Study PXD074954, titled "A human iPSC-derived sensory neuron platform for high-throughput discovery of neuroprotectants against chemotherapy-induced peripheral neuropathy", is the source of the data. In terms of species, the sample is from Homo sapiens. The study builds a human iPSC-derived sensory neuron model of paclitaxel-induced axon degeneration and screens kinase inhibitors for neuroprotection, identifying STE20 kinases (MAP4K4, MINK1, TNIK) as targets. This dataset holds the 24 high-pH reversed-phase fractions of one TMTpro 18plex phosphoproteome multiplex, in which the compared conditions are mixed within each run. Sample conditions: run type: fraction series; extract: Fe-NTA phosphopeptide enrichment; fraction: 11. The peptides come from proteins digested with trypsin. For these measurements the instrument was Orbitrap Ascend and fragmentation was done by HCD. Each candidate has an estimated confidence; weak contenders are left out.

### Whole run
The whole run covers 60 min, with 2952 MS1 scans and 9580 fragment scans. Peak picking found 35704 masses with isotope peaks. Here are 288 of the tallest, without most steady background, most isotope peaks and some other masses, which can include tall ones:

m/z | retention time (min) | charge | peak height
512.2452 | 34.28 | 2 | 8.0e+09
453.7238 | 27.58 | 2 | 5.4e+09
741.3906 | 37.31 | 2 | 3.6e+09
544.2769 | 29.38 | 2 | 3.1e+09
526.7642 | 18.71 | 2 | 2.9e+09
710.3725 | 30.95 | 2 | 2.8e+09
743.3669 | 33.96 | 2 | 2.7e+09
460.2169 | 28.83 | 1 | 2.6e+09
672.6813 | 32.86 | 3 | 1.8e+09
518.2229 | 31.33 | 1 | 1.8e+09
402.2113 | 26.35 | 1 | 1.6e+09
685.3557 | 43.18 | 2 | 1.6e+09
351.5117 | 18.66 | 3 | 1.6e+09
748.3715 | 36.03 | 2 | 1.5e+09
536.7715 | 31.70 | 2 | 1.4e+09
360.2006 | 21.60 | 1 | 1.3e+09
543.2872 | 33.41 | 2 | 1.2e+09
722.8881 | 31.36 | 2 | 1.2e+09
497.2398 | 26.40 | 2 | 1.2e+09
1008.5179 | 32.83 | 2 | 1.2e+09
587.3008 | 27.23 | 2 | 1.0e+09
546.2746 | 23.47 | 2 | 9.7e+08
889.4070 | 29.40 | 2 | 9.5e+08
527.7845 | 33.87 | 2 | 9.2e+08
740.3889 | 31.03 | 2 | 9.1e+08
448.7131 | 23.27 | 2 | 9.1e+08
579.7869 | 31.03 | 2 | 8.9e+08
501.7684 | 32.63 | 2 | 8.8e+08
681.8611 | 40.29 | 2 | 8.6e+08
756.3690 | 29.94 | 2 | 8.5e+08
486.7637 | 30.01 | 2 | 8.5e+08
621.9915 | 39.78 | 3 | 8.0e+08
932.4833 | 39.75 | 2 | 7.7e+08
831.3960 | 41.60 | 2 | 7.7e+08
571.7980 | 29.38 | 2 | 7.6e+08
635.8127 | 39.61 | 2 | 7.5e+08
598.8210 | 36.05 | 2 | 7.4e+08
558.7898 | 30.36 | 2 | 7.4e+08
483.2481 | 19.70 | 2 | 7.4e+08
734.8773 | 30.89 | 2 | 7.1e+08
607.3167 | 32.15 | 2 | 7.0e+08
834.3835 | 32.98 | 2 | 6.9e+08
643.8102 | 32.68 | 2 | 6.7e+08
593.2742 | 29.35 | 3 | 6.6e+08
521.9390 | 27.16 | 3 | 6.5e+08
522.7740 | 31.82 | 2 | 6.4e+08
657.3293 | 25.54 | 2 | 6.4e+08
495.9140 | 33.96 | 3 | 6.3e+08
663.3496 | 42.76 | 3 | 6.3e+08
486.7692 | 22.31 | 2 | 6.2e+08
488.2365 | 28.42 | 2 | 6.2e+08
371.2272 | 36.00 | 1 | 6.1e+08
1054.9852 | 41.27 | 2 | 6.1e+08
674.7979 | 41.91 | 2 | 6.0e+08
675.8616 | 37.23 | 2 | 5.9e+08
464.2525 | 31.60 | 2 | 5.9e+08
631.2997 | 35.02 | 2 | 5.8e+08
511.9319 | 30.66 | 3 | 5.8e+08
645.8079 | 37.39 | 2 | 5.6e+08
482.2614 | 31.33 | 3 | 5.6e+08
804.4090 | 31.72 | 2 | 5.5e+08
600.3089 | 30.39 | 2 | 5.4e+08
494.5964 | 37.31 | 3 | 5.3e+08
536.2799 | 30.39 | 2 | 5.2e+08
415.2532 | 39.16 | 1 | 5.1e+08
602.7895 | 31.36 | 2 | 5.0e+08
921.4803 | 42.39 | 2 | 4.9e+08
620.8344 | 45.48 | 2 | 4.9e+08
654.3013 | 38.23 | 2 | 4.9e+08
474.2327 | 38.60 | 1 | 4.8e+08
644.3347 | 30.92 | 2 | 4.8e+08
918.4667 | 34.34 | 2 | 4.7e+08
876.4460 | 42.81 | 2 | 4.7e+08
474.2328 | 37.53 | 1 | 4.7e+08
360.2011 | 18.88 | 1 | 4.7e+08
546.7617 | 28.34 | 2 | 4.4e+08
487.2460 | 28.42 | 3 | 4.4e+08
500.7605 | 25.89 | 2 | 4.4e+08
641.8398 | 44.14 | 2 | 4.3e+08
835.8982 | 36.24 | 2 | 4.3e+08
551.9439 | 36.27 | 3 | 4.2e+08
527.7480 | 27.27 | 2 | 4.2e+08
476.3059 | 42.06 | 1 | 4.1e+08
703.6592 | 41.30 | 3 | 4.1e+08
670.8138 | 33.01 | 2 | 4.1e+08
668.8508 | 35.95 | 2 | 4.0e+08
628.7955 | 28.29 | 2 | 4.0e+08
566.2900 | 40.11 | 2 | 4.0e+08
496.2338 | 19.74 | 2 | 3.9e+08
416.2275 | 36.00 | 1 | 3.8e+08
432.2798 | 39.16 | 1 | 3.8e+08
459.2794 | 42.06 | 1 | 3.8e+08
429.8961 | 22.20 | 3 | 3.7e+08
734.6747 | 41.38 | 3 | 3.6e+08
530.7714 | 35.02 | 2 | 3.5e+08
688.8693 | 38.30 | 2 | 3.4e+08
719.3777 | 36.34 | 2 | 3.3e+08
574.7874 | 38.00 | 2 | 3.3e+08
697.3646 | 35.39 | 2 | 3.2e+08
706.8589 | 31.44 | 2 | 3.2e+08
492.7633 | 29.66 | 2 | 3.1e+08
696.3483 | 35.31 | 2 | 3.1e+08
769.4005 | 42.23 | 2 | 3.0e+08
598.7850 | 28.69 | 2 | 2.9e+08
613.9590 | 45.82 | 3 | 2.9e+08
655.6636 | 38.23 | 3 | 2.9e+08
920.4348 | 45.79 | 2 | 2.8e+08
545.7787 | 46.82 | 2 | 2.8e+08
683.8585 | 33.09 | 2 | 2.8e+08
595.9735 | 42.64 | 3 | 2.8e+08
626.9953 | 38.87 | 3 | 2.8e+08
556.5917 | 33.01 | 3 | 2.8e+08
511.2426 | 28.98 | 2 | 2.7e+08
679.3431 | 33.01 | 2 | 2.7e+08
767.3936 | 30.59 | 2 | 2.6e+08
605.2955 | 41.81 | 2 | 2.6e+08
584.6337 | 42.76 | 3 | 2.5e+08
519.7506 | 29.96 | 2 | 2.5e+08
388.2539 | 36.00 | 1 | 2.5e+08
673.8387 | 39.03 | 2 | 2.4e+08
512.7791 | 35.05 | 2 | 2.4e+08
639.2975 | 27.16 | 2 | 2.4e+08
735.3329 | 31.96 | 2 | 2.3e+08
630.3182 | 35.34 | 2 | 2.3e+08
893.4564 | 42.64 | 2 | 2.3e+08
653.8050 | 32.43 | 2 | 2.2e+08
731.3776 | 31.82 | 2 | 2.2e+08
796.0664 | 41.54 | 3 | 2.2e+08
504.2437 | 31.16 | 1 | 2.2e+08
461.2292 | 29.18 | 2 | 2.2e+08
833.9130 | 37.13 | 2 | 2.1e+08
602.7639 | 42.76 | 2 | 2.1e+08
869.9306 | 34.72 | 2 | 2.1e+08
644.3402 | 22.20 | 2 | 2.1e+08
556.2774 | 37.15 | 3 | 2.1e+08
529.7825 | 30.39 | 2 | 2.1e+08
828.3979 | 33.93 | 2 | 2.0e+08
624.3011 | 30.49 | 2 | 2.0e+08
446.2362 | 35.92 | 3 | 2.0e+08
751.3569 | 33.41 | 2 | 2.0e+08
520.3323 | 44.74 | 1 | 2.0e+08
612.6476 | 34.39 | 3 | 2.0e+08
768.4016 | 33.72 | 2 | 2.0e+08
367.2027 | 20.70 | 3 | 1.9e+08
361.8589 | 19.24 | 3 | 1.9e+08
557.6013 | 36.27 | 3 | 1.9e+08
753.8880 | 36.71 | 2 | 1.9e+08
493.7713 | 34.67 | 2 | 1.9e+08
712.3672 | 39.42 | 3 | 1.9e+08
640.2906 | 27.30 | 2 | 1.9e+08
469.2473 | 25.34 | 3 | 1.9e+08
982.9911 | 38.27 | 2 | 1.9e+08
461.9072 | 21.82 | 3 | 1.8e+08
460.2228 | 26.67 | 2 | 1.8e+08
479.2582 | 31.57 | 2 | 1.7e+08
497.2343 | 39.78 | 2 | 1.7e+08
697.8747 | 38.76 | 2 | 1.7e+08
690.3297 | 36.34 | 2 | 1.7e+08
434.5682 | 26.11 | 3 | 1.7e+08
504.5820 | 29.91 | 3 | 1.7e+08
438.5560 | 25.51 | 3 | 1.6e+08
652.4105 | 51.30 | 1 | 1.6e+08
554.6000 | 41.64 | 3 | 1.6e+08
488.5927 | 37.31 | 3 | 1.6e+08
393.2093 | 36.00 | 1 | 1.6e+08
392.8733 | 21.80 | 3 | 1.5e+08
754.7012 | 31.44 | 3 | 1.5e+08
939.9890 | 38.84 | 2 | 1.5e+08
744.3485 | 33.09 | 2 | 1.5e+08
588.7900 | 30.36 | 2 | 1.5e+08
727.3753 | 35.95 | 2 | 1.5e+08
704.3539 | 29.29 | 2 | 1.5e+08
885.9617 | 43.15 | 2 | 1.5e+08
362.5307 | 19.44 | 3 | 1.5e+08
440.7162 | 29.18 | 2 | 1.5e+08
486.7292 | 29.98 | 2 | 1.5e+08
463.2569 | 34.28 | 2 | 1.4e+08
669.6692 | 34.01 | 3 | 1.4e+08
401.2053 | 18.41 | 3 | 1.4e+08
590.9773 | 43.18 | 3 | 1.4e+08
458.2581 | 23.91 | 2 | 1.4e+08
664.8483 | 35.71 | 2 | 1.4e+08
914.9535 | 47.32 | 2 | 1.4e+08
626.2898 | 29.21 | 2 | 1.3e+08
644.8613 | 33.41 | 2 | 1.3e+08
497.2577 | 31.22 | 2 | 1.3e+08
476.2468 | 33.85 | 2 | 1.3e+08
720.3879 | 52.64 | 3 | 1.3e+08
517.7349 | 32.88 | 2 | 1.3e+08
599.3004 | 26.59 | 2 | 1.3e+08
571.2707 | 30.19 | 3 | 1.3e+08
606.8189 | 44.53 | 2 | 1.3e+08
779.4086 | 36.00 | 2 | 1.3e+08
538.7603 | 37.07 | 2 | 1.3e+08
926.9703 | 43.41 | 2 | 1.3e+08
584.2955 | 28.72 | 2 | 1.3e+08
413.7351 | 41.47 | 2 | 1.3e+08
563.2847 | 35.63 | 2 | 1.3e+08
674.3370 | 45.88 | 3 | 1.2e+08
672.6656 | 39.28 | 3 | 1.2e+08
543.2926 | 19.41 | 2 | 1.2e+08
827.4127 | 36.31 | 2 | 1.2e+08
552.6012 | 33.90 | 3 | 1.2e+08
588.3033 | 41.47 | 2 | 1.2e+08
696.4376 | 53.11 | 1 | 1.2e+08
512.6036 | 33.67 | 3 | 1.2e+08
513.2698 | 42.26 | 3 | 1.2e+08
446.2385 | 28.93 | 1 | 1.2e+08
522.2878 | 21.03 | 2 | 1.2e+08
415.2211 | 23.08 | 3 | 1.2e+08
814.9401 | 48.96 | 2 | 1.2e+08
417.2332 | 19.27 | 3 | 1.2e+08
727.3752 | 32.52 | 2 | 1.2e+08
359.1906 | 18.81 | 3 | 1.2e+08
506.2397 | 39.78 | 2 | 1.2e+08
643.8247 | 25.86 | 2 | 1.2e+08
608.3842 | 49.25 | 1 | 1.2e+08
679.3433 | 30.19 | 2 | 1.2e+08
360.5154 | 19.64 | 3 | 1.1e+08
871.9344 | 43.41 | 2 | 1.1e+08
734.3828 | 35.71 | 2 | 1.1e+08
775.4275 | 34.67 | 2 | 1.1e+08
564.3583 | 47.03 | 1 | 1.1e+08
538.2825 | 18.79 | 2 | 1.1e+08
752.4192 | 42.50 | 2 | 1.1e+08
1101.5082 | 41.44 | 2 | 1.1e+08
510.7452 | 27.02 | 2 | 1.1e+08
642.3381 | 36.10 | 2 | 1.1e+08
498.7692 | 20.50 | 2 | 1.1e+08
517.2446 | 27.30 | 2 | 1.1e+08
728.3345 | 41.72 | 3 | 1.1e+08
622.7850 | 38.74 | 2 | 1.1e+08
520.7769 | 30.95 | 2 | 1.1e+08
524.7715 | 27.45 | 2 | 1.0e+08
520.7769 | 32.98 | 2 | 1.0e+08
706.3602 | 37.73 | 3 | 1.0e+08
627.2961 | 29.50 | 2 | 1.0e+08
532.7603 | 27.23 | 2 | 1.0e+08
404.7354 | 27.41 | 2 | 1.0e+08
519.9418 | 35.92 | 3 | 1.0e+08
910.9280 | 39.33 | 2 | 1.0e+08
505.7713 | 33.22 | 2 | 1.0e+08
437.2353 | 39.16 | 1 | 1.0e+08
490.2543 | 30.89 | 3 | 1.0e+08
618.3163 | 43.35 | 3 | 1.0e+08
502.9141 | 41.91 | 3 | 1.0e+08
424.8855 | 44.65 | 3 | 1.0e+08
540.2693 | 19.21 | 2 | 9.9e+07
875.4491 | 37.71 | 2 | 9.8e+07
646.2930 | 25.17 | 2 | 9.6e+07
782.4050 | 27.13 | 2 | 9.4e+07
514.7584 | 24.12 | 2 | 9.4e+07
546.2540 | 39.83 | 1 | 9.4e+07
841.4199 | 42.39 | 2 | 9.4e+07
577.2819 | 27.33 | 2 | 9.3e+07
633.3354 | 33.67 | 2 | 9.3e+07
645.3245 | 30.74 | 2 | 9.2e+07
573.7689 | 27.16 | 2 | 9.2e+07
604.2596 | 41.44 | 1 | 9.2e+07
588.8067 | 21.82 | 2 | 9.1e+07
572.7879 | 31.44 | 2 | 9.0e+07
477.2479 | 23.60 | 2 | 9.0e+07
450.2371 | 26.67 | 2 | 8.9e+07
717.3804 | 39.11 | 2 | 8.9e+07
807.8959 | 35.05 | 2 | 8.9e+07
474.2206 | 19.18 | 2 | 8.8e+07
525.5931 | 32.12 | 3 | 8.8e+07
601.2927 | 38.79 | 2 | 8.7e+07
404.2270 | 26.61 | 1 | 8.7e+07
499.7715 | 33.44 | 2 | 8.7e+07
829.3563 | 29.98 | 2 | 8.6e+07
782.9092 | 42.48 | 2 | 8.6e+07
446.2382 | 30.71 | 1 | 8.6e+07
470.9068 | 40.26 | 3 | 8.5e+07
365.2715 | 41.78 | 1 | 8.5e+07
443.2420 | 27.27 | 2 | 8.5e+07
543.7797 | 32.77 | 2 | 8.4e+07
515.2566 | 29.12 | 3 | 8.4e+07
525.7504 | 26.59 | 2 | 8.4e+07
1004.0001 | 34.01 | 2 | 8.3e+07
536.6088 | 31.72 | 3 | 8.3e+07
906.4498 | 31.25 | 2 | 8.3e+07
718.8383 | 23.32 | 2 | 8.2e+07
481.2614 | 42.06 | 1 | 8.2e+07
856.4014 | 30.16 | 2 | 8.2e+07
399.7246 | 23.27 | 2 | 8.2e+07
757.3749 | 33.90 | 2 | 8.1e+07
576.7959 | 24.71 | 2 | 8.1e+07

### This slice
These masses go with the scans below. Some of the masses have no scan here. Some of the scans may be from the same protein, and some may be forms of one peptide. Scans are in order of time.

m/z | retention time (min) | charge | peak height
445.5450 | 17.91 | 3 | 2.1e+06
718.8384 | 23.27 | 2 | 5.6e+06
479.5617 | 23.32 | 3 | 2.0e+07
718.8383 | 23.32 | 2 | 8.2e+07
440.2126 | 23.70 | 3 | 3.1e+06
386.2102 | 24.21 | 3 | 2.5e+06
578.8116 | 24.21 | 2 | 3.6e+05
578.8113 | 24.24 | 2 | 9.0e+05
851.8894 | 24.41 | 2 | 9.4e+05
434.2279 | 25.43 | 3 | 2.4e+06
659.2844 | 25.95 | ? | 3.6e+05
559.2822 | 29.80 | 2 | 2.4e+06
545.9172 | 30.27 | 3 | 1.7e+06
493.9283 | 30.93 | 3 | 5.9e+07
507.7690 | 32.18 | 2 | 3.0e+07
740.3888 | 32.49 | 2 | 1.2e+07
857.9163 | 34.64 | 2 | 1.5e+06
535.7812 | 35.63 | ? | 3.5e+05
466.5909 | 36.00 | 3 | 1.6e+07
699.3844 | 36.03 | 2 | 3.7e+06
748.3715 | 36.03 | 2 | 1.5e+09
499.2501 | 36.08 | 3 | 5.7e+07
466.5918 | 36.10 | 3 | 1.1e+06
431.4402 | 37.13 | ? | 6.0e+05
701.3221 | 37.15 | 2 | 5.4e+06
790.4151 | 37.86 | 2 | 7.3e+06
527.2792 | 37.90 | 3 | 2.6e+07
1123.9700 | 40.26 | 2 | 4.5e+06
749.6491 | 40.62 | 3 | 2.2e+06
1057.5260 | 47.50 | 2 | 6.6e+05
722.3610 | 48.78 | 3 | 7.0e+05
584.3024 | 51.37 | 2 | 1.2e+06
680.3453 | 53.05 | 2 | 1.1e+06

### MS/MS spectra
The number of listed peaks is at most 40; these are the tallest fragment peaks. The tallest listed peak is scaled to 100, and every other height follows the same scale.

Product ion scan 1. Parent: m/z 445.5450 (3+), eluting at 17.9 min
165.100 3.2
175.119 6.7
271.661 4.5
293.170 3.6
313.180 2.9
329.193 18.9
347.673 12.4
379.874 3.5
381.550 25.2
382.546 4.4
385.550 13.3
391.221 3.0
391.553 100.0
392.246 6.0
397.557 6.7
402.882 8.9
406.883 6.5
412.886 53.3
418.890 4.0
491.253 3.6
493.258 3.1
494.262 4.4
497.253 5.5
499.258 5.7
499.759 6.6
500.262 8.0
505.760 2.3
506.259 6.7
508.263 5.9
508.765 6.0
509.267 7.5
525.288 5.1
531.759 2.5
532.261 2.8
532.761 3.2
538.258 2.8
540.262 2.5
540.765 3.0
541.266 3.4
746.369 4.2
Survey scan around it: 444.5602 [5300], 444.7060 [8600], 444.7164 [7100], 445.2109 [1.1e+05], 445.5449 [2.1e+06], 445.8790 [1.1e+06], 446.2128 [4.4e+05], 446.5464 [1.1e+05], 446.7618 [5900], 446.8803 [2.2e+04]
ID: (tmtpro)-SS(ph)SM(ox)GRPGR
Estimated probability: 55%
Lower-ranked matches: (tmtpro)-SSS(ph)M(ox)GRPGR 35%
Annotated peaks (best match): 165.100: y3++, 175.119: y1, 271.661: y5++, 329.193: y3, 392.246: b1, 412.886: precursor-H3PO4+++, 525.288: y5-NH3

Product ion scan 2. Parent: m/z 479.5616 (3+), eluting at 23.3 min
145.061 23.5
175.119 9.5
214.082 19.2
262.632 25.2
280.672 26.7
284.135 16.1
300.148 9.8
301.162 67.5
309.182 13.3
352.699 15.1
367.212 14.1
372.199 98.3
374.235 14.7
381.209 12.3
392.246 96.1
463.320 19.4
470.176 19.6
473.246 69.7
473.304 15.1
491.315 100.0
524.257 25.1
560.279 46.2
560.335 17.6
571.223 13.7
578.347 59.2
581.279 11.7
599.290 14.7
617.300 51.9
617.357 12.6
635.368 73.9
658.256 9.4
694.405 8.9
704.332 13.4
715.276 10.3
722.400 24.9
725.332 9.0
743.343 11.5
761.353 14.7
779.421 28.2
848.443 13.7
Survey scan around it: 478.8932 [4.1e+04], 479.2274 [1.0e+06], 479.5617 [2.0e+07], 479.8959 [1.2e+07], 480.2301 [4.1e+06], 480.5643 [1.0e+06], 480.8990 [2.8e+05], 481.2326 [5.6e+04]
ID: (tmtpro)-SVSGSGSTAGS(ph)R
Estimated probability: 99%
Annotated peaks: 145.061: int(SG), 175.119: y1, 301.162: y3-H3PO4, 372.199: y4-H3PO4, 392.246: b1, 463.320: a2, 470.176: y4, 473.246: y5-H3PO4, 473.304: b2-H2O, 491.315: b2, 560.279: y6-H3PO4, 560.335: b3-H2O, 571.223: y5, 578.347: b3, 617.300: y7-H3PO4, 617.357: b4-H2O, 635.368: b4, 658.256: y6, 694.405: a5, 704.332: y8-H3PO4, 715.276: y7, 722.400: b5, 761.353: y9-H3PO4, 779.421: b6, 848.443: b7-H2O

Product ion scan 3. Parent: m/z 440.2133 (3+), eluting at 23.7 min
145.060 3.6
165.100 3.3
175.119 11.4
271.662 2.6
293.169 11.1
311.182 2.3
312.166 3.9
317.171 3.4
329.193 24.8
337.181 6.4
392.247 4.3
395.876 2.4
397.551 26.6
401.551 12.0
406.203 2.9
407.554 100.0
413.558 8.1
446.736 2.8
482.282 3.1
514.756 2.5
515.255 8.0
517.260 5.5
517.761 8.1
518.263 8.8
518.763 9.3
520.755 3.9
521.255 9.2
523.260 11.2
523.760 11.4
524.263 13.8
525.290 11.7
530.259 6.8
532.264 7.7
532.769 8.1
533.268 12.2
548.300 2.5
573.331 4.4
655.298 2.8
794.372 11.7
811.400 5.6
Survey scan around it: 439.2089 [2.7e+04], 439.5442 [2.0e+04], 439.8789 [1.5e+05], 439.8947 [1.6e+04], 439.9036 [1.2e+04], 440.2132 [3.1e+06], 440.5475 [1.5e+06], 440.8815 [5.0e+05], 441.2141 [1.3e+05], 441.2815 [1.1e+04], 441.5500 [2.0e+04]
ID: (tmtpro)-SS(ph)SMGRPGR
Estimated probability: 50%
Lower-ranked matches: (tmtpro)-SSS(ph)MGRPGR 45%
Annotated peaks (best match): 165.100: y3++, 175.119: y1, 271.662: y5++, 311.182: y3-H2O, 312.166: y3-NH3, 329.193: y3, 337.181: y6++, 392.247: b1, 407.554: precursor-H3PO4+++, 446.736: b6-H3PO4++, 525.290: y5-NH3, 548.300: b3-H3PO4

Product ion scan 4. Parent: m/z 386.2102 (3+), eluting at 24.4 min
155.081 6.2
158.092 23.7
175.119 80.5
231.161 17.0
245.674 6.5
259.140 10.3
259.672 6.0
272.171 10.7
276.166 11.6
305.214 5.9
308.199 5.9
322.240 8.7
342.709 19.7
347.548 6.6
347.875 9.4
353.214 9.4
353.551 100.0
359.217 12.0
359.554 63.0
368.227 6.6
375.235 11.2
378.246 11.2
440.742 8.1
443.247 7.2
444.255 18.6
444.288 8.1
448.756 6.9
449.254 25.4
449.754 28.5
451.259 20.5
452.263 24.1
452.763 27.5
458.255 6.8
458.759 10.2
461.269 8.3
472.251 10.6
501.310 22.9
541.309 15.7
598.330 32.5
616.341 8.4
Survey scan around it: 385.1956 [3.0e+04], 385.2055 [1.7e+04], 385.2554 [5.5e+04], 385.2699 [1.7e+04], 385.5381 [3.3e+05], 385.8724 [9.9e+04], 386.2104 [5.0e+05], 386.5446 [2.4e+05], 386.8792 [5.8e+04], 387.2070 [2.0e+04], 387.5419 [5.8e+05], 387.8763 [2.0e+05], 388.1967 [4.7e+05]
ID: (tmtpro)-RGPS(ph)VTR
Estimated probability: 95%
Annotated peaks: 155.081: int(GP), 158.092: y1-NH3, 175.119: y1, 231.161: b1++, 259.140: y2-NH3, 259.672: b2++, 276.166: y2, 305.214: cleaved tag, 308.199: b3++, 342.709: b4-H3PO4++, 353.551: precursor-H3PO4+++, 375.235: y3, 444.255: y4-H3PO4, 501.310: b2-NH3, 541.309: y5-H3PO4, 598.330: y6-H3PO4

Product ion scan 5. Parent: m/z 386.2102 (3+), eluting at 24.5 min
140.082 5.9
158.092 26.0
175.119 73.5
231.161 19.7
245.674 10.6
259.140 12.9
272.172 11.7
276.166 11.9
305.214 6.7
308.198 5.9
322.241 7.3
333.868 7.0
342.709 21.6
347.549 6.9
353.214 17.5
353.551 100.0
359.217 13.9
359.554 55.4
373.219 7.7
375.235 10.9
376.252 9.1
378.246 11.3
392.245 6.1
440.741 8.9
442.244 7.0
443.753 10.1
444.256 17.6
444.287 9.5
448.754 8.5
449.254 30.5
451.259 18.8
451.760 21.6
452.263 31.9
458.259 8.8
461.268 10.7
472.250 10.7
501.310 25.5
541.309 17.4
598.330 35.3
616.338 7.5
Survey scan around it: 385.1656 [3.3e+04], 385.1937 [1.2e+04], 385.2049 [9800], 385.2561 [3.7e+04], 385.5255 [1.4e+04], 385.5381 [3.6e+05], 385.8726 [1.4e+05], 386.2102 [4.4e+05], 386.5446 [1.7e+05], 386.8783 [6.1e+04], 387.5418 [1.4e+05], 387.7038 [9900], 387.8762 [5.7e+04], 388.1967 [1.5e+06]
Same precursor as scan 4 and at about the same time. Recurring here: scan 4's b1++, b3++, y1, y2 and y3.
ID: (tmtpro)-RGPS(ph)VTR
Estimated probability: 99%
Annotated peaks: 158.092: y1-NH3, 175.119: y1, 231.161: b1++, 259.140: y2-NH3, 276.166: y2, 305.214: cleaved tag, 308.198: b3++, 342.709: b4-H3PO4++, 353.551: precursor-H3PO4+++, 375.235: y3, 392.245: b5-H3PO4++, 444.256: y4-H3PO4, 501.310: b2-NH3, 541.309: y5-H3PO4, 598.330: y6-H3PO4

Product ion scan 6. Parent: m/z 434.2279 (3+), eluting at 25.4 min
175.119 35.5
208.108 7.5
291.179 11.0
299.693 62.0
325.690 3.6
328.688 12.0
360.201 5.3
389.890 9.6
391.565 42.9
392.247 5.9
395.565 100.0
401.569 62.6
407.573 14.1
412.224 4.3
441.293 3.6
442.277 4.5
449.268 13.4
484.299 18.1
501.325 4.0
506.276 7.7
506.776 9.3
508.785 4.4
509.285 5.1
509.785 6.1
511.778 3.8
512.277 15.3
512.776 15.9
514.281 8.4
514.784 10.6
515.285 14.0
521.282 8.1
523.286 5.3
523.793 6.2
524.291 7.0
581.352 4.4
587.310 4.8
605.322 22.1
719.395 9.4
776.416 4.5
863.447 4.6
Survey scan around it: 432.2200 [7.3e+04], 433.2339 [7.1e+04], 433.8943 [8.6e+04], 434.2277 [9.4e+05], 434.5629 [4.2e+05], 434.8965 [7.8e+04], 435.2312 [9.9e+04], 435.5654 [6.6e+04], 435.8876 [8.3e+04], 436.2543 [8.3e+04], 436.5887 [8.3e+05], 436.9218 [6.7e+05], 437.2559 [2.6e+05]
ID: (tmtpro)-SGSISGM(ox)AGGR isolated at M+1
Estimated probability: 35%
Annotated peaks: 175.119: y1, 360.201: y4, 392.247: b1, 449.268: b2

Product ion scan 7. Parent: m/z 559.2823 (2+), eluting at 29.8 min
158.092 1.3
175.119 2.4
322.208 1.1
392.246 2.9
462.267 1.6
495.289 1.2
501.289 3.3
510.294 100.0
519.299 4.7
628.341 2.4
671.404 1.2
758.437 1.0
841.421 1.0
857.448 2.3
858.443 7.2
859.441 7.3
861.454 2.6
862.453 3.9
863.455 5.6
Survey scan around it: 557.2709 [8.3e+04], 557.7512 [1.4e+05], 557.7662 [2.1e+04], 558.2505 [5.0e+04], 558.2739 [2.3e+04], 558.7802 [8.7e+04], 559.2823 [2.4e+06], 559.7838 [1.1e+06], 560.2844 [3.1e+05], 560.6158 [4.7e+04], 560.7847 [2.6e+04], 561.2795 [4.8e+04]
ID: (tmtpro)-SPS(ph)LSSR
Estimated probability: 85%
Lower-ranked matches: (tmtpro)-S(ph)PSLSSR 10%
Annotated peaks (best match): 158.092: y1-NH3, 175.119: y1, 392.246: b1, 462.267: y4, 510.294: precursor-H3PO4++, 628.341: y6-H3PO4, 671.404: b4-H3PO4, 758.437: b5-H3PO4

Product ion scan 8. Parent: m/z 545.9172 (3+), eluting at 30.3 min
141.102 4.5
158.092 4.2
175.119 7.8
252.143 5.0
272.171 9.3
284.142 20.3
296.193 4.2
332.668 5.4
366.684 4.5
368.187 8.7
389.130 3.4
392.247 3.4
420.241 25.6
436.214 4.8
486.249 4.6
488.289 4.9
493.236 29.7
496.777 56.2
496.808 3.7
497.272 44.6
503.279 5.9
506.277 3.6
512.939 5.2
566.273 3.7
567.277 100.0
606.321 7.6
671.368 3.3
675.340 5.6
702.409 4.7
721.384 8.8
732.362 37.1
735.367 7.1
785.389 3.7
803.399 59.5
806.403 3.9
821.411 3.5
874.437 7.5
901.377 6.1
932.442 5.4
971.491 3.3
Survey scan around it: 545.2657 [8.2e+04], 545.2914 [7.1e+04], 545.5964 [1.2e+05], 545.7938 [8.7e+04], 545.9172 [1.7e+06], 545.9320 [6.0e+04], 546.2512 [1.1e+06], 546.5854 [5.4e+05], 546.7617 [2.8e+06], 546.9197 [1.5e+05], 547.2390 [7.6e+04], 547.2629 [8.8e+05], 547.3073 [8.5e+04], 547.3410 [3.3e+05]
ID: (tmtpro)-DM(ox)PAAGS(ph)LGSSSR
Estimated probability: 99%
Annotated peaks: 158.092: y1-NH3, 175.119: y1, 366.684: y8-H3PO4++, 392.247: a1, 420.241: b1, 436.214: y4, 486.249: y11-H3PO4++, 493.236: y5, 503.279: b2-CH4SO, 567.277: b2, 606.321: y6, 671.368: b4-CH4SO, 675.340: y7-H3PO4, 732.362: y8-H3PO4, 735.367: b4, 803.399: y9-H3PO4, 806.403: b5, 874.437: y10-H3PO4, 901.377: y9, 932.442: b7-H3PO4, 971.491: y11-H3PO4

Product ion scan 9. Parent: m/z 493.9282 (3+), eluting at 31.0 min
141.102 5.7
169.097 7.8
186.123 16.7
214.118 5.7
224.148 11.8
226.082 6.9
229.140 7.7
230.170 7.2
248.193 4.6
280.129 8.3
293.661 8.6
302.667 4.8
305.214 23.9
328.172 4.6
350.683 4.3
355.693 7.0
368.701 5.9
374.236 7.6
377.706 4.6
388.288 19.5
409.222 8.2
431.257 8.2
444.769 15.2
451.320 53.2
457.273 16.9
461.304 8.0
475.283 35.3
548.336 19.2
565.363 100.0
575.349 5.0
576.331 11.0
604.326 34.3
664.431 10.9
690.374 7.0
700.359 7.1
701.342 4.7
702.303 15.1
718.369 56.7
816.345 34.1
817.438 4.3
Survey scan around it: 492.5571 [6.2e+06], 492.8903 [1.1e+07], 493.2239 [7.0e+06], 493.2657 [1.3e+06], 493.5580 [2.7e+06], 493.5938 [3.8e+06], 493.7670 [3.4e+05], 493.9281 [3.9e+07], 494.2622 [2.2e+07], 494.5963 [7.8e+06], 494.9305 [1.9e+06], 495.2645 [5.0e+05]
ID: (tmtpro)-S(ph)TENVNK(tmtpro)
Estimated probability: 85%
Lower-ranked matches: (tmtpro)-ST(ph)ENVNK(tmtpro) 15%
Annotated peaks (best match): 186.123: int(NV-CO), 214.118: int(NV), 305.214: cleaved tag, 451.320: y1, 475.283: b2-H3PO4, 548.336: y2-NH3, 565.363: y2, 604.326: b3-H3PO4, 664.431: y3, 702.303: b3, 718.369: b4-H3PO4, 816.345: b4, 817.438: b5-H3PO4

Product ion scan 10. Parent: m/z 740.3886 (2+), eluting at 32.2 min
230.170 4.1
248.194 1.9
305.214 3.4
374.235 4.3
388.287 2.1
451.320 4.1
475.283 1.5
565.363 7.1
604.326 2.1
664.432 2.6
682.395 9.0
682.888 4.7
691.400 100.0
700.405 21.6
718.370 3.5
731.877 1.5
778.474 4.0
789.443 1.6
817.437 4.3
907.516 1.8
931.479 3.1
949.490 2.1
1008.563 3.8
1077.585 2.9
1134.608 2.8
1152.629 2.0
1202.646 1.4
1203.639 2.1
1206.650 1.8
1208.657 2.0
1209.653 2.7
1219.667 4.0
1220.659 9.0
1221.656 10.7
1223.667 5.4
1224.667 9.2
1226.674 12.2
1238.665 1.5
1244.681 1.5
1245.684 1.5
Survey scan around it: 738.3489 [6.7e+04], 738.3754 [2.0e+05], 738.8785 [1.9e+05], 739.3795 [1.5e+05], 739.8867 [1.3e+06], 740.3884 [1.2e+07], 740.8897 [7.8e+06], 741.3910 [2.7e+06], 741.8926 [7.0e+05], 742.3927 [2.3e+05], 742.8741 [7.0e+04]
Same neutral mass as scan 9, at another charge. Recurring here: that scan's y1, y2 and y3.
ID: (tmtpro)-S(ph)TENVNK(tmtpro)
Estimated probability: 99%
Annotated peaks: 305.214: cleaved tag, 451.320: y1, 475.283: b2-H3PO4, 565.363: y2, 604.326: b3-H3PO4, 664.432: y3, 691.400: precursor-H3PO4++, 718.370: b4-H3PO4, 731.877: precursor-NH3++, 778.474: y4, 817.437: b5-H3PO4, 907.516: y5, 931.479: b6-H3PO4, 1008.563: y6

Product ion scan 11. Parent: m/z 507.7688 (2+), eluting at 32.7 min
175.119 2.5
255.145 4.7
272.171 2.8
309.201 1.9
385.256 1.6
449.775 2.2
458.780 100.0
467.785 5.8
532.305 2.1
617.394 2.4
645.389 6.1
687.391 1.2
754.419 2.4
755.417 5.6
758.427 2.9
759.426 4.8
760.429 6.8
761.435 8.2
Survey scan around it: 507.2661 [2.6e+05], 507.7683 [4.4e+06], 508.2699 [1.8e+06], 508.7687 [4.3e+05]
ID: unknown

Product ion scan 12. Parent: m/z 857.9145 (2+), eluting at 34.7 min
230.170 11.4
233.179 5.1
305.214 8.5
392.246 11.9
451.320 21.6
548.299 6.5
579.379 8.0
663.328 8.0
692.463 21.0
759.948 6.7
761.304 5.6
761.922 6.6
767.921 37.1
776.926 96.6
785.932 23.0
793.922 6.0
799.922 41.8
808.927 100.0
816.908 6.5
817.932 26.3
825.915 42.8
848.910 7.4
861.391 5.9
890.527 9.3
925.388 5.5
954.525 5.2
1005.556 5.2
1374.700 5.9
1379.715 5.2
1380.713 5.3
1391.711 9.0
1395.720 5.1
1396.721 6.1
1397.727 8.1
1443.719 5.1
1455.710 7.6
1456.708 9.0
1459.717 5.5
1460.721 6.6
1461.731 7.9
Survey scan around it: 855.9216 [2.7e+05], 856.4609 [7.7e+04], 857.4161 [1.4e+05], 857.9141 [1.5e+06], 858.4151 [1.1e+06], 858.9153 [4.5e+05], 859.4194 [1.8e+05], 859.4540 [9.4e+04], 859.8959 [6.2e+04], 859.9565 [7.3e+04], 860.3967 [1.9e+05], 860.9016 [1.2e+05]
ID: (tmtpro)-SSS(ph)DM(ox)DLQK(tmtpro)
Estimated probability: 50%
Lower-ranked matches: (tmtpro)-SS(ph)SDM(ox)DLQK(tmtpro) 50%
Annotated peaks (best match): 305.214: cleaved tag, 392.246: b1, 451.320: y1, 548.299: b3-H3PO4, 579.379: y2, 663.328: b4-H3PO4, 692.463: y3, 761.304: b4, 808.927: precursor-H3PO4++, 825.915: precursor-CH4SO++, 848.910: precursor-H2O++, 890.527: y5-CH4SO, 925.388: b6-H3PO4, 954.525: y5, 1005.556: y6-CH4SO

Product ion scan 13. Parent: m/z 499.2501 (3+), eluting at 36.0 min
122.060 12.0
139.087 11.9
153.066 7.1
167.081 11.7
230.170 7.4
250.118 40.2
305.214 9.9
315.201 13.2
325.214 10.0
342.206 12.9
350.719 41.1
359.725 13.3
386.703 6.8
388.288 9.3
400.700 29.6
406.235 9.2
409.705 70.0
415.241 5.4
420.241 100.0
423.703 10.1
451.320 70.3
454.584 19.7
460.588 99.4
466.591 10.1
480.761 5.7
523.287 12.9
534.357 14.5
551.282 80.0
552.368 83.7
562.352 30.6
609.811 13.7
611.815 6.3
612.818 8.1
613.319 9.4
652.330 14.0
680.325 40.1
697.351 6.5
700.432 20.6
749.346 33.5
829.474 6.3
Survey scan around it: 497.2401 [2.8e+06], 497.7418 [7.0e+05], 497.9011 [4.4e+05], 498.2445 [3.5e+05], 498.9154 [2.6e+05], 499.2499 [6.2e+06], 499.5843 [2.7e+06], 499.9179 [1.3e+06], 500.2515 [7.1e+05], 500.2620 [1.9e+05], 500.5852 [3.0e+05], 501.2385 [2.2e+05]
ID: (tmtpro)-DMES(ph)PTK(tmtpro)
Estimated probability: 99%
Annotated peaks: 305.214: cleaved tag, 325.214: y3++, 359.725: y4-H3PO4++, 420.241: b1, 451.320: y1, 466.591: precursor-H3PO4+++, 523.287: a2, 534.357: y2-H2O, 551.282: b2, 552.368: y2, 652.330: a3, 680.325: b3, 749.346: b4-H3PO4

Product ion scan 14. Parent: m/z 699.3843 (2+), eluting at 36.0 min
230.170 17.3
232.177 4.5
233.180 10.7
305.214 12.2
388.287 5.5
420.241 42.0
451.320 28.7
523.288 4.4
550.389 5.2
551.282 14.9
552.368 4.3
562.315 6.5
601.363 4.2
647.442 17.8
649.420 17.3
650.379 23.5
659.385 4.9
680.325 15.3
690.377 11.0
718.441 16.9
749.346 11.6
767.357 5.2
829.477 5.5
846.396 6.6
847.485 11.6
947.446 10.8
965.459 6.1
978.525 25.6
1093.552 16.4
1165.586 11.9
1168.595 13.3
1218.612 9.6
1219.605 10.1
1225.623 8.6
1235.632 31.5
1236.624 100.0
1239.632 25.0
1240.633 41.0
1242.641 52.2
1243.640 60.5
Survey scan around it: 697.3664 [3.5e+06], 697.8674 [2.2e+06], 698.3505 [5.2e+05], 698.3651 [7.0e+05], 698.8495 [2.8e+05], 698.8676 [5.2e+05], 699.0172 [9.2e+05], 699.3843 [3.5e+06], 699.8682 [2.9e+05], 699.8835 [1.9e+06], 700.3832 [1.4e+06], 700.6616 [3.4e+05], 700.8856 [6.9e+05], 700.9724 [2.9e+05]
Relative to scan 13, this peptide measures about 97.97 Da lighter. Shared peaks include scan 13's b1, b2, b3, y1 and y2.
ID: (tmtpro)-DMES(-h2o)PTK(tmtpro)
Estimated probability: 90%
Annotated peaks: 305.214: cleaved tag, 420.241: b1, 451.320: y1, 523.288: a2, 551.282: b2, 552.368: y2, 649.420: y3, 680.325: b3, 690.377: precursor-H2O++, 718.441: y4, 749.346: b4, 829.477: y5-H2O, 846.396: b5, 847.485: y5, 947.446: b6, 978.525: y6

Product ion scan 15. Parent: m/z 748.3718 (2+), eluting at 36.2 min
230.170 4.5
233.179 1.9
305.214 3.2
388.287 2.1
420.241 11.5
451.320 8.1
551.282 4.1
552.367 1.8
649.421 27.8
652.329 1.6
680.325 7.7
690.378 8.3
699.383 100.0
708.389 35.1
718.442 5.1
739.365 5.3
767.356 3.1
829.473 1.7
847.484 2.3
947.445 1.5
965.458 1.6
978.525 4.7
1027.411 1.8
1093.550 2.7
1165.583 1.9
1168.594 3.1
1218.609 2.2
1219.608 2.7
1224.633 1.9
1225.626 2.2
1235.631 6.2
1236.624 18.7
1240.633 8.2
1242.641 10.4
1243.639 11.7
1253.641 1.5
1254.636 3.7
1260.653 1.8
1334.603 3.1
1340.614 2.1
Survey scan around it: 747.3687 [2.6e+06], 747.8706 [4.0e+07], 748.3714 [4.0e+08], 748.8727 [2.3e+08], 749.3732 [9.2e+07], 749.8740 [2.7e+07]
The same neutral mass as scan 13, in a different charge state and at about the same time. Shared peaks include scan 13's b1, b2, b3, y1 and y2.
ID: (tmtpro)-DMES(ph)PTK(tmtpro)
Estimated probability: 99%
Annotated peaks: 305.214: cleaved tag, 420.241: b1, 451.320: y1, 551.282: b2, 552.367: y2, 649.421: y3, 652.329: a3, 680.325: b3, 699.383: precursor-H3PO4++, 718.442: y4-H3PO4, 739.365: precursor-H2O++, 847.484: y5-H3PO4, 947.445: b6-H3PO4, 978.525: y6-H3PO4, 1027.411: b6-H2O

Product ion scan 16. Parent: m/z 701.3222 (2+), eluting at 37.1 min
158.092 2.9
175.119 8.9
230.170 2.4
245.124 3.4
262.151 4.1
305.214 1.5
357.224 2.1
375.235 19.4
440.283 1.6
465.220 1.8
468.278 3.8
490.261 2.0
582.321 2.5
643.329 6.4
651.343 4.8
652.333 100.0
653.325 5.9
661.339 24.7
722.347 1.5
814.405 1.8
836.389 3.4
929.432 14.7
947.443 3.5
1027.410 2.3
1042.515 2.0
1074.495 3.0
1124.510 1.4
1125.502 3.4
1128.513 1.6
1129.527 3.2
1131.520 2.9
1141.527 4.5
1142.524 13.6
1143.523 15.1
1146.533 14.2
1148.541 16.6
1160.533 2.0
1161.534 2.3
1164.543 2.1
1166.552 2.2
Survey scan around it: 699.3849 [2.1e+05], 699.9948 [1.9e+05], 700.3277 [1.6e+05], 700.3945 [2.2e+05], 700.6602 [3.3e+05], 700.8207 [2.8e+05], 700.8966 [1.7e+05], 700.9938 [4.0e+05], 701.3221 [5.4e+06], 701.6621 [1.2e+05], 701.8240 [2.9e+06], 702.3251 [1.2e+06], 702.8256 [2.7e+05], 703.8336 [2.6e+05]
ID: (tmtpro)-YNS(ph)YDISR
Estimated probability: 99%
Annotated peaks: 158.092: y1-NH3, 175.119: y1, 245.124: y2-NH3, 262.151: y2, 305.214: cleaved tag, 357.224: y3-H2O, 375.235: y3, 440.283: a1, 468.278: b1, 490.261: y4, 582.321: b2, 651.343: b3-H3PO4, 652.333: precursor-H3PO4++, 653.325: y5, 722.347: y6-H3PO4, 814.405: b4-H3PO4, 836.389: y7-H3PO4, 929.432: b5-H3PO4, 1027.410: b5, 1042.515: b6-H3PO4

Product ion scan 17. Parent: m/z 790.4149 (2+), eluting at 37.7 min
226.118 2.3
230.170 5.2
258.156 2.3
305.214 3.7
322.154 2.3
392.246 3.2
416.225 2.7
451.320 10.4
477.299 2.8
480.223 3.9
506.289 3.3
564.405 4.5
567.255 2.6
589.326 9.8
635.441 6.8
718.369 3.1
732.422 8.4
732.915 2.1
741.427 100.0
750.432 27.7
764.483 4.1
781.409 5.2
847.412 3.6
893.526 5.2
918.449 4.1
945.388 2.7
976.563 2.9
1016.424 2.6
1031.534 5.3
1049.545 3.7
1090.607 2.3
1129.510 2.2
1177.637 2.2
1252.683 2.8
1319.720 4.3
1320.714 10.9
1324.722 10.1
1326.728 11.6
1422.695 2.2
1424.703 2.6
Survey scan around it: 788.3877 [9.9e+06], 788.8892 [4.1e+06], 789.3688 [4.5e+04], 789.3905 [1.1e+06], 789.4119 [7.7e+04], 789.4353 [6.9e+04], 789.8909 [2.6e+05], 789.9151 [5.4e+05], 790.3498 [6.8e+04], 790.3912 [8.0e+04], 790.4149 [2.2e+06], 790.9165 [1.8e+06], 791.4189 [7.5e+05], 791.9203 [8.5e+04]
ID: (tmtpro)-SNT(ph)EEALK(tmtpro)
Estimated probability: 99%
Annotated peaks: 305.214: cleaved tag, 392.246: b1, 451.320: y1, 506.289: b2, 564.405: y2, 589.326: b3-H3PO4, 635.441: y3, 718.369: b4-H3PO4, 741.427: precursor-H3PO4++, 764.483: y4, 781.409: precursor-H2O++, 847.412: b5-H3PO4, 893.526: y5, 918.449: b6-H3PO4, 945.388: b5, 976.563: y6-H3PO4, 1016.424: b6, 1031.534: b7-H3PO4, 1090.607: y7-H3PO4, 1129.510: b7

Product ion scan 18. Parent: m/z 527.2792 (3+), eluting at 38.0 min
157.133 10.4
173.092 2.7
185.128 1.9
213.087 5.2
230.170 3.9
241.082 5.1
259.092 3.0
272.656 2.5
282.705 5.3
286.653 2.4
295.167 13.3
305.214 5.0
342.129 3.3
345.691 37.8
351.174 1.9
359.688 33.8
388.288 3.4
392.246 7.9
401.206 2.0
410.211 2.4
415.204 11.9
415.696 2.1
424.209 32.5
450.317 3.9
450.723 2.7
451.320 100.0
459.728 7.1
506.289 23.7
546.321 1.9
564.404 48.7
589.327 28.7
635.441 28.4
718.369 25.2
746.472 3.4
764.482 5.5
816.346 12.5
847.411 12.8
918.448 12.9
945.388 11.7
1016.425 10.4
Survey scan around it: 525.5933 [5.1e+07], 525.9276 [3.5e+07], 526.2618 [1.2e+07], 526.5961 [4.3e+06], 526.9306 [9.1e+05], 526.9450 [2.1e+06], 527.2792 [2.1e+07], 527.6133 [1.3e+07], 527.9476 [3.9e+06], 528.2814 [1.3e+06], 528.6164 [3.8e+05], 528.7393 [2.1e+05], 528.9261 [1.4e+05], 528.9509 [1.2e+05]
The same neutral mass as scan 17, in a different charge state and at about the same time. Recurring here: that scan's b1, b2, b5, b6, y1, y2, y3 and y4.
ID: (tmtpro)-SNT(ph)EEALK(tmtpro)
Estimated probability: 99%
Annotated peaks: 157.133: int(AL-CO), 185.128: int(AL), 241.082: int(EE-H2O), 259.092: int(EE), 282.705: y2++, 305.214: cleaved tag, 392.246: b1, 451.320: y1, 506.289: b2, 564.404: y2, 589.327: b3-H3PO4, 635.441: y3, 718.369: b4-H3PO4, 746.472: y4-H2O, 764.482: y4, 816.346: b4, 847.411: b5-H3PO4, 918.448: b6-H3PO4, 945.388: b5, 1016.425: b6

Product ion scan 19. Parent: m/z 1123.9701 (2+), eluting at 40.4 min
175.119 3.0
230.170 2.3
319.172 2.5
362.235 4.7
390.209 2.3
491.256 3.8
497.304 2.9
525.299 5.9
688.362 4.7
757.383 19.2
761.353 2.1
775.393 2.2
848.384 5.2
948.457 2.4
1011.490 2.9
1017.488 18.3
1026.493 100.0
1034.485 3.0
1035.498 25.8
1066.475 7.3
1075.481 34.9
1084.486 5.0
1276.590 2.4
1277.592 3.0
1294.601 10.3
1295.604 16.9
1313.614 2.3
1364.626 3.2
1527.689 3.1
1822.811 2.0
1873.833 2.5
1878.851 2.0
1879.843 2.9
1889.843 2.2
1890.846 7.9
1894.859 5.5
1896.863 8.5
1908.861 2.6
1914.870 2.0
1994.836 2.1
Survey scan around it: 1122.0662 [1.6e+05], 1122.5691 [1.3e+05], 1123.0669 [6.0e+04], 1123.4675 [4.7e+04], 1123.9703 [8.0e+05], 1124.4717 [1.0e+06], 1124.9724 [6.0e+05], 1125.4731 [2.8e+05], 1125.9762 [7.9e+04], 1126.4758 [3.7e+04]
ID: (tmtpro)-GYYS(ph)PYSVSGSGS(ph)TAGSR
Estimated probability: 40%
Lower-ranked matches: (tmtpro)-GYYS(ph)PYSVSGS(ph)GSTAGSR 40%; (tmtpro)-GYYS(ph)PYSVS(ph)GSGSTAGSR 15%
Annotated peaks (best match): 175.119: y1, 319.172: y3, 362.235: b1, 390.209: y4, 491.256: y5, 497.304: a2, 525.299: b2, 688.362: b3, 757.383: b4-H3PO4, 761.353: y9-H3PO4, 848.384: y10-H3PO4, 1034.485: y12-H3PO4, 1294.601: y14-H3PO4

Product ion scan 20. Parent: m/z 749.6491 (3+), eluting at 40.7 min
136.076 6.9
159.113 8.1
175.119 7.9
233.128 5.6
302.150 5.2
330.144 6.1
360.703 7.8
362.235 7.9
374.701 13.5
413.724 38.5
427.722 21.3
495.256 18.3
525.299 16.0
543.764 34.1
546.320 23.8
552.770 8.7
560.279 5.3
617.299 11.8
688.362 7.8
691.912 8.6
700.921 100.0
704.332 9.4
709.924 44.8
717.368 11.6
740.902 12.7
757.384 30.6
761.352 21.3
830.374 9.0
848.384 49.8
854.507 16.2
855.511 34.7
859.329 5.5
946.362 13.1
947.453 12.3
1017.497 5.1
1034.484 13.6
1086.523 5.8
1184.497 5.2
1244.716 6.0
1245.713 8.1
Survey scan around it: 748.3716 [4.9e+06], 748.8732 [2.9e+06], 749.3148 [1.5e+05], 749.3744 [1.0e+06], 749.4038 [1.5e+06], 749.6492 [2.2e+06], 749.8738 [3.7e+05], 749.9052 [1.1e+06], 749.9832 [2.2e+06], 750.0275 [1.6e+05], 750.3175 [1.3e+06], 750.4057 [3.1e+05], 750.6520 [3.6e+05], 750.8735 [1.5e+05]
ID: (tmtpro)-GYYS(ph)PYSVSGSGS(ph)TAGSR
Estimated probability: 55%
Lower-ranked matches: (tmtpro)-GYYS(ph)PYSVSGSGST(ph)AGSR 25%; (tmtpro)-GYYS(ph)PYSVSGSGSTAGS(ph)R 20%
Annotated peaks (best match): 136.076: Imm-Y, 175.119: y1, 362.235: b1, 525.299: b2, 560.279: y6-H3PO4, 617.299: y7-H3PO4, 688.362: b3, 704.332: y8-H3PO4, 757.384: b4-H3PO4, 761.352: y9-H3PO4, 848.384: y10-H3PO4, 859.329: y9, 946.362: y10, 947.453: y11-H3PO4, 1017.497: b6-H3PO4, 1034.484: y12-H3PO4, 1184.497: b7-H2O

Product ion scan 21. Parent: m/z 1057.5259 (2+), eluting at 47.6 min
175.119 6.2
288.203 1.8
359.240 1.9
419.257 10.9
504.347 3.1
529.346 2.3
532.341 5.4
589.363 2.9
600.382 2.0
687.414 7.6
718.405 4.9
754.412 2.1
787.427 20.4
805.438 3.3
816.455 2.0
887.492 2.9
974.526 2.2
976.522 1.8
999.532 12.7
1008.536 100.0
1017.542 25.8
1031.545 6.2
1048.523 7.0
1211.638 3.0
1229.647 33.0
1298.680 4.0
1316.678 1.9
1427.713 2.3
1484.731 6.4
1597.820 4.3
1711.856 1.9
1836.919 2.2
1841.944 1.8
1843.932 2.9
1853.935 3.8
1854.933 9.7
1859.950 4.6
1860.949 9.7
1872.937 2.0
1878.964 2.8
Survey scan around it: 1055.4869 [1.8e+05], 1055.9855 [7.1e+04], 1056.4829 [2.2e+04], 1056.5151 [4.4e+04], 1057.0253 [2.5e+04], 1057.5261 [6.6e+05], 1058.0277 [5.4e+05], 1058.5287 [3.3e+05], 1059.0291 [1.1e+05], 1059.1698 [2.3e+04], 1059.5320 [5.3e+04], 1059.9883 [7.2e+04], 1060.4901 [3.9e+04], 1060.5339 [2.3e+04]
ID: (tmtpro)-NLGES(ph)PTGSAESAGIALR
Estimated probability: 95%
Annotated peaks: 175.119: y1, 288.203: y2, 359.240: y3, 419.257: b1, 504.347: a2, 529.346: y5, 532.341: b2, 589.363: b3, 600.382: y6, 687.414: y7, 718.405: b4, 787.427: b5-H3PO4, 816.455: y8, 887.492: y9, 974.526: y10, 1008.536: precursor-H3PO4++, 1031.545: y11, 1048.523: precursor-H2O++, 1211.638: y13-H2O, 1229.647: y13, 1298.680: y14-H3PO4, 1427.713: y15-H3PO4, 1484.731: y16-H3PO4, 1597.820: y17-H3PO4, 1841.944: b17-H3PO4

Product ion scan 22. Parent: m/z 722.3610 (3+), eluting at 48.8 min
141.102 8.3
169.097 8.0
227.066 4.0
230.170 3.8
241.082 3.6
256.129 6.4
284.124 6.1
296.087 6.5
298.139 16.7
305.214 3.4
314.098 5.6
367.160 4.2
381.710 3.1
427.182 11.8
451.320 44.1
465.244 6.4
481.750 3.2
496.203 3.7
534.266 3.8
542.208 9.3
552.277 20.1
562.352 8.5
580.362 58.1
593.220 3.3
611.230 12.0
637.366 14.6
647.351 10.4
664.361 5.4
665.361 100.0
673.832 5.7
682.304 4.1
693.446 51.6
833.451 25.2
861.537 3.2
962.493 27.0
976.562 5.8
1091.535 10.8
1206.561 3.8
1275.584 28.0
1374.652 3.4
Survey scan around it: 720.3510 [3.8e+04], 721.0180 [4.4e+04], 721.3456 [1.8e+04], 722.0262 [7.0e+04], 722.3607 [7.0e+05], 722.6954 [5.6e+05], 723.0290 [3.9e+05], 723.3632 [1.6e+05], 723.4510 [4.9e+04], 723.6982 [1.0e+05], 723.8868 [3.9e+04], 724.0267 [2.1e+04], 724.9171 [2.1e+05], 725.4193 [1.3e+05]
ID: (tmtpro)-C(cam)SLPAEEDS(ph)VLEK(tmtpro)
Estimated probability: 99%
Annotated peaks: 141.102: int(PA-CO), 169.097: int(PA), 298.139: int(PAE), 305.214: cleaved tag, 427.182: int(PAEE), 451.320: y1, 465.244: b1, 534.266: b2-H2O, 542.208: int(PAEED), 552.277: b2, 562.352: y2-H2O, 580.362: y2, 637.366: a3, 647.351: b3-H2O, 665.361: b3, 693.446: y3, 833.451: b5, 861.537: y5-H3PO4, 962.493: b6, 976.562: y6-H3PO4, 1091.535: b7, 1206.561: b8, 1275.584: b9-H3PO4, 1374.652: b10-H3PO4

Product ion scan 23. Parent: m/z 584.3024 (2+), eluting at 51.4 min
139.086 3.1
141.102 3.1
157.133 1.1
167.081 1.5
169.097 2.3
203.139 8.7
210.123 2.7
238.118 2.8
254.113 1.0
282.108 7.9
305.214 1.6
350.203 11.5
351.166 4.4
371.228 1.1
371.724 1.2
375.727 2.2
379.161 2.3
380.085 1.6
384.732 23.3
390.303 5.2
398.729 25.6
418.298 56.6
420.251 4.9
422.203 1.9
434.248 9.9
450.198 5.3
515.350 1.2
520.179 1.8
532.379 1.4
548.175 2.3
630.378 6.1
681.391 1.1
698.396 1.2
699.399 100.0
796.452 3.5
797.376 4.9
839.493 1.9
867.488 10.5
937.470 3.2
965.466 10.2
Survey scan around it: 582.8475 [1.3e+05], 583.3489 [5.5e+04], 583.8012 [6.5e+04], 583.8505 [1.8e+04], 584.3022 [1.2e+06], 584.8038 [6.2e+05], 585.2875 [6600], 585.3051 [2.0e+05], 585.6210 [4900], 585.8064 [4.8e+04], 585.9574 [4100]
ID: (tmtpro)-LPDS(ph)PALA
Estimated probability: 99%
Annotated peaks: 141.102: int(PA-CO), 169.097: int(PA), 203.139: y2, 305.214: cleaved tag, 371.228: y4, 380.085: int(PDS(ph)), 390.303: a1, 418.298: b1, 515.350: b2, 548.175: int(PDS(ph)PA), 630.378: b3, 699.399: b4-H3PO4, 796.452: b5-H3PO4, 797.376: b4, 867.488: b6-H3PO4, 937.470: a6, 965.466: b6

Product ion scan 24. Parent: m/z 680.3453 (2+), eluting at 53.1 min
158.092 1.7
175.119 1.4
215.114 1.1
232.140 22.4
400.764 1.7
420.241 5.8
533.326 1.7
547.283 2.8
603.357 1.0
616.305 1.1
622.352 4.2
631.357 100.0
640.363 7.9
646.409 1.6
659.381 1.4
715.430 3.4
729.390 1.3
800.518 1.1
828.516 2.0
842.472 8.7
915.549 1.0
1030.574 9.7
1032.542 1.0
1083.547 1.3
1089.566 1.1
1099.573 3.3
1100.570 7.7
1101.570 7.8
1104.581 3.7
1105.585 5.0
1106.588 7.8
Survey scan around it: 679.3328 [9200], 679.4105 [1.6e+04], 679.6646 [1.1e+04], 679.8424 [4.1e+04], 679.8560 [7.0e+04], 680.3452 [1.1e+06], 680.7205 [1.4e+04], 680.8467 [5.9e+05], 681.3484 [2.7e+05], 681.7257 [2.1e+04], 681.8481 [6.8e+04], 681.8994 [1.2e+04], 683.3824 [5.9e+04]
ID: (tmtpro)-DLLS(ph)ISDGR
Estimated probability: 98%
Annotated peaks: 158.092: y1-NH3, 175.119: y1, 215.114: y2-NH3, 232.140: y2, 420.241: b1, 533.326: b2, 547.283: y5, 616.305: y6-H3PO4, 631.357: precursor-H3PO4++, 646.409: b3, 715.430: b4-H3PO4, 729.390: y7-H3PO4, 828.516: b5-H3PO4, 842.472: y8-H3PO4, 915.549: b6-H3PO4, 1030.574: b7-H3PO4

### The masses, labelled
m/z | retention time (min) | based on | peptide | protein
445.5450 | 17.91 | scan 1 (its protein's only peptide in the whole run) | (tmtpro)-SS(ph)SM(ox)GRPGR (site uncertain) | PSD3 (rests on one peptide)
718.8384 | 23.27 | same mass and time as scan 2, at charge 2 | (tmtpro)-SVSGSGSTAGS(ph)R | PLEC
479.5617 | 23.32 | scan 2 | (tmtpro)-SVSGSGSTAGS(ph)R | PLEC
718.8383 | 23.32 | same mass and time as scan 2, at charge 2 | (tmtpro)-SVSGSGSTAGS(ph)R | PLEC
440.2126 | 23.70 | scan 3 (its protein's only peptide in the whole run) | (tmtpro)-SS(ph)SMGRPGR (site uncertain) | PSD3 (rests on one peptide)
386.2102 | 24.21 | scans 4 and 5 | (tmtpro)-RGPS(ph)VTR | CLCN2
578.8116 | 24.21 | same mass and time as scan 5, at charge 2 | (tmtpro)-RGPS(ph)VTR | CLCN2
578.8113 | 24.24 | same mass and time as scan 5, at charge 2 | (tmtpro)-RGPS(ph)VTR | CLCN2
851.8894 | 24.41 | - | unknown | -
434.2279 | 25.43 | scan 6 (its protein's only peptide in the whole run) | (tmtpro)-SGSISGM(ox)AGGR isolated at M+1 (only a guess) | CASKIN1, if the peptide is right (rests on one peptide)
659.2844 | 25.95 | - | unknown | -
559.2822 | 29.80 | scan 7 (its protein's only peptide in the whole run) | (tmtpro)-SPS(ph)LSSR (site uncertain) | CLIP4 (rests on one peptide)
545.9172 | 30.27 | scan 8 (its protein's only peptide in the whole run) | (tmtpro)-DM(ox)PAAGS(ph)LGSSSR | FAT1 (rests on one peptide)
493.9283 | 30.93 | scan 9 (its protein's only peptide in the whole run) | (tmtpro)-S(ph)TENVNK(tmtpro) (site uncertain) | ARHGAP12 (rests on one peptide)
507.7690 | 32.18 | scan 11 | unknown | -
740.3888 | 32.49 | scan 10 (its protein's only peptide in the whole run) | (tmtpro)-S(ph)TENVNK(tmtpro) | ARHGAP12 (rests on one peptide)
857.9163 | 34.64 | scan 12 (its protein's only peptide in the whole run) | (tmtpro)-SSS(ph)DM(ox)DLQK(tmtpro) (site uncertain) | SH3D19 (rests on one peptide)
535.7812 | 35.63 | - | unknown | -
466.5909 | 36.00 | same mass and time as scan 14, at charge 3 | (tmtpro)-DMES(-h2o)PTK(tmtpro) | MAP4
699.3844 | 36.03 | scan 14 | (tmtpro)-DMES(-h2o)PTK(tmtpro) | MAP4
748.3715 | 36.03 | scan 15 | (tmtpro)-DMES(ph)PTK(tmtpro) | MAP4
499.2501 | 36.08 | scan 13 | (tmtpro)-DMES(ph)PTK(tmtpro) | MAP4
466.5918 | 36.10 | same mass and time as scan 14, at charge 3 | (tmtpro)-DMES(-h2o)PTK(tmtpro) | MAP4
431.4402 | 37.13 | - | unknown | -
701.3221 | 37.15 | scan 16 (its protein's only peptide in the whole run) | (tmtpro)-YNS(ph)YDISR | DENND5B (rests on one peptide)
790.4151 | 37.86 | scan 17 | (tmtpro)-SNT(ph)EEALK(tmtpro) | AKAP13
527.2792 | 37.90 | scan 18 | (tmtpro)-SNT(ph)EEALK(tmtpro) | AKAP13
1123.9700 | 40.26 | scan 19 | (tmtpro)-GYYS(ph)PYSVSGSGS(ph)TAGSR (site uncertain) | PLEC
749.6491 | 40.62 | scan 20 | (tmtpro)-GYYS(ph)PYSVSGSGS(ph)TAGSR (site uncertain) | PLEC
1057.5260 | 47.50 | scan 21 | (tmtpro)-NLGES(ph)PTGSAESAGIALR | CLCN2
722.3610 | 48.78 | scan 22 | (tmtpro)-C(cam)SLPAEEDS(ph)VLEK(tmtpro) | MAP4
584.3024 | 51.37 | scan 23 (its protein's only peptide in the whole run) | (tmtpro)-LPDS(ph)PALA | STIM1 (rests on one peptide)
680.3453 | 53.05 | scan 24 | (tmtpro)-DLLS(ph)ISDGR | MLF1

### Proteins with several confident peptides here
- Scans 2, 19 and 20: 2 peptides of Plectin (PLEC, Q15149). These scans cover residues 4610-4627 of its 4684 residues.
- Scans 4, 5 and 21: 2 peptides of Chloride channel protein 2 (CLCN2, P51788). These scans cover residues 701-725 of its 898 residues.
- Scans 13, 14, 15 and 22: 2 peptides of Microtubule-associated protein 4 (MAP4, P27816). These scans cover residues 277-283 and 635-647 of its 1152 residues.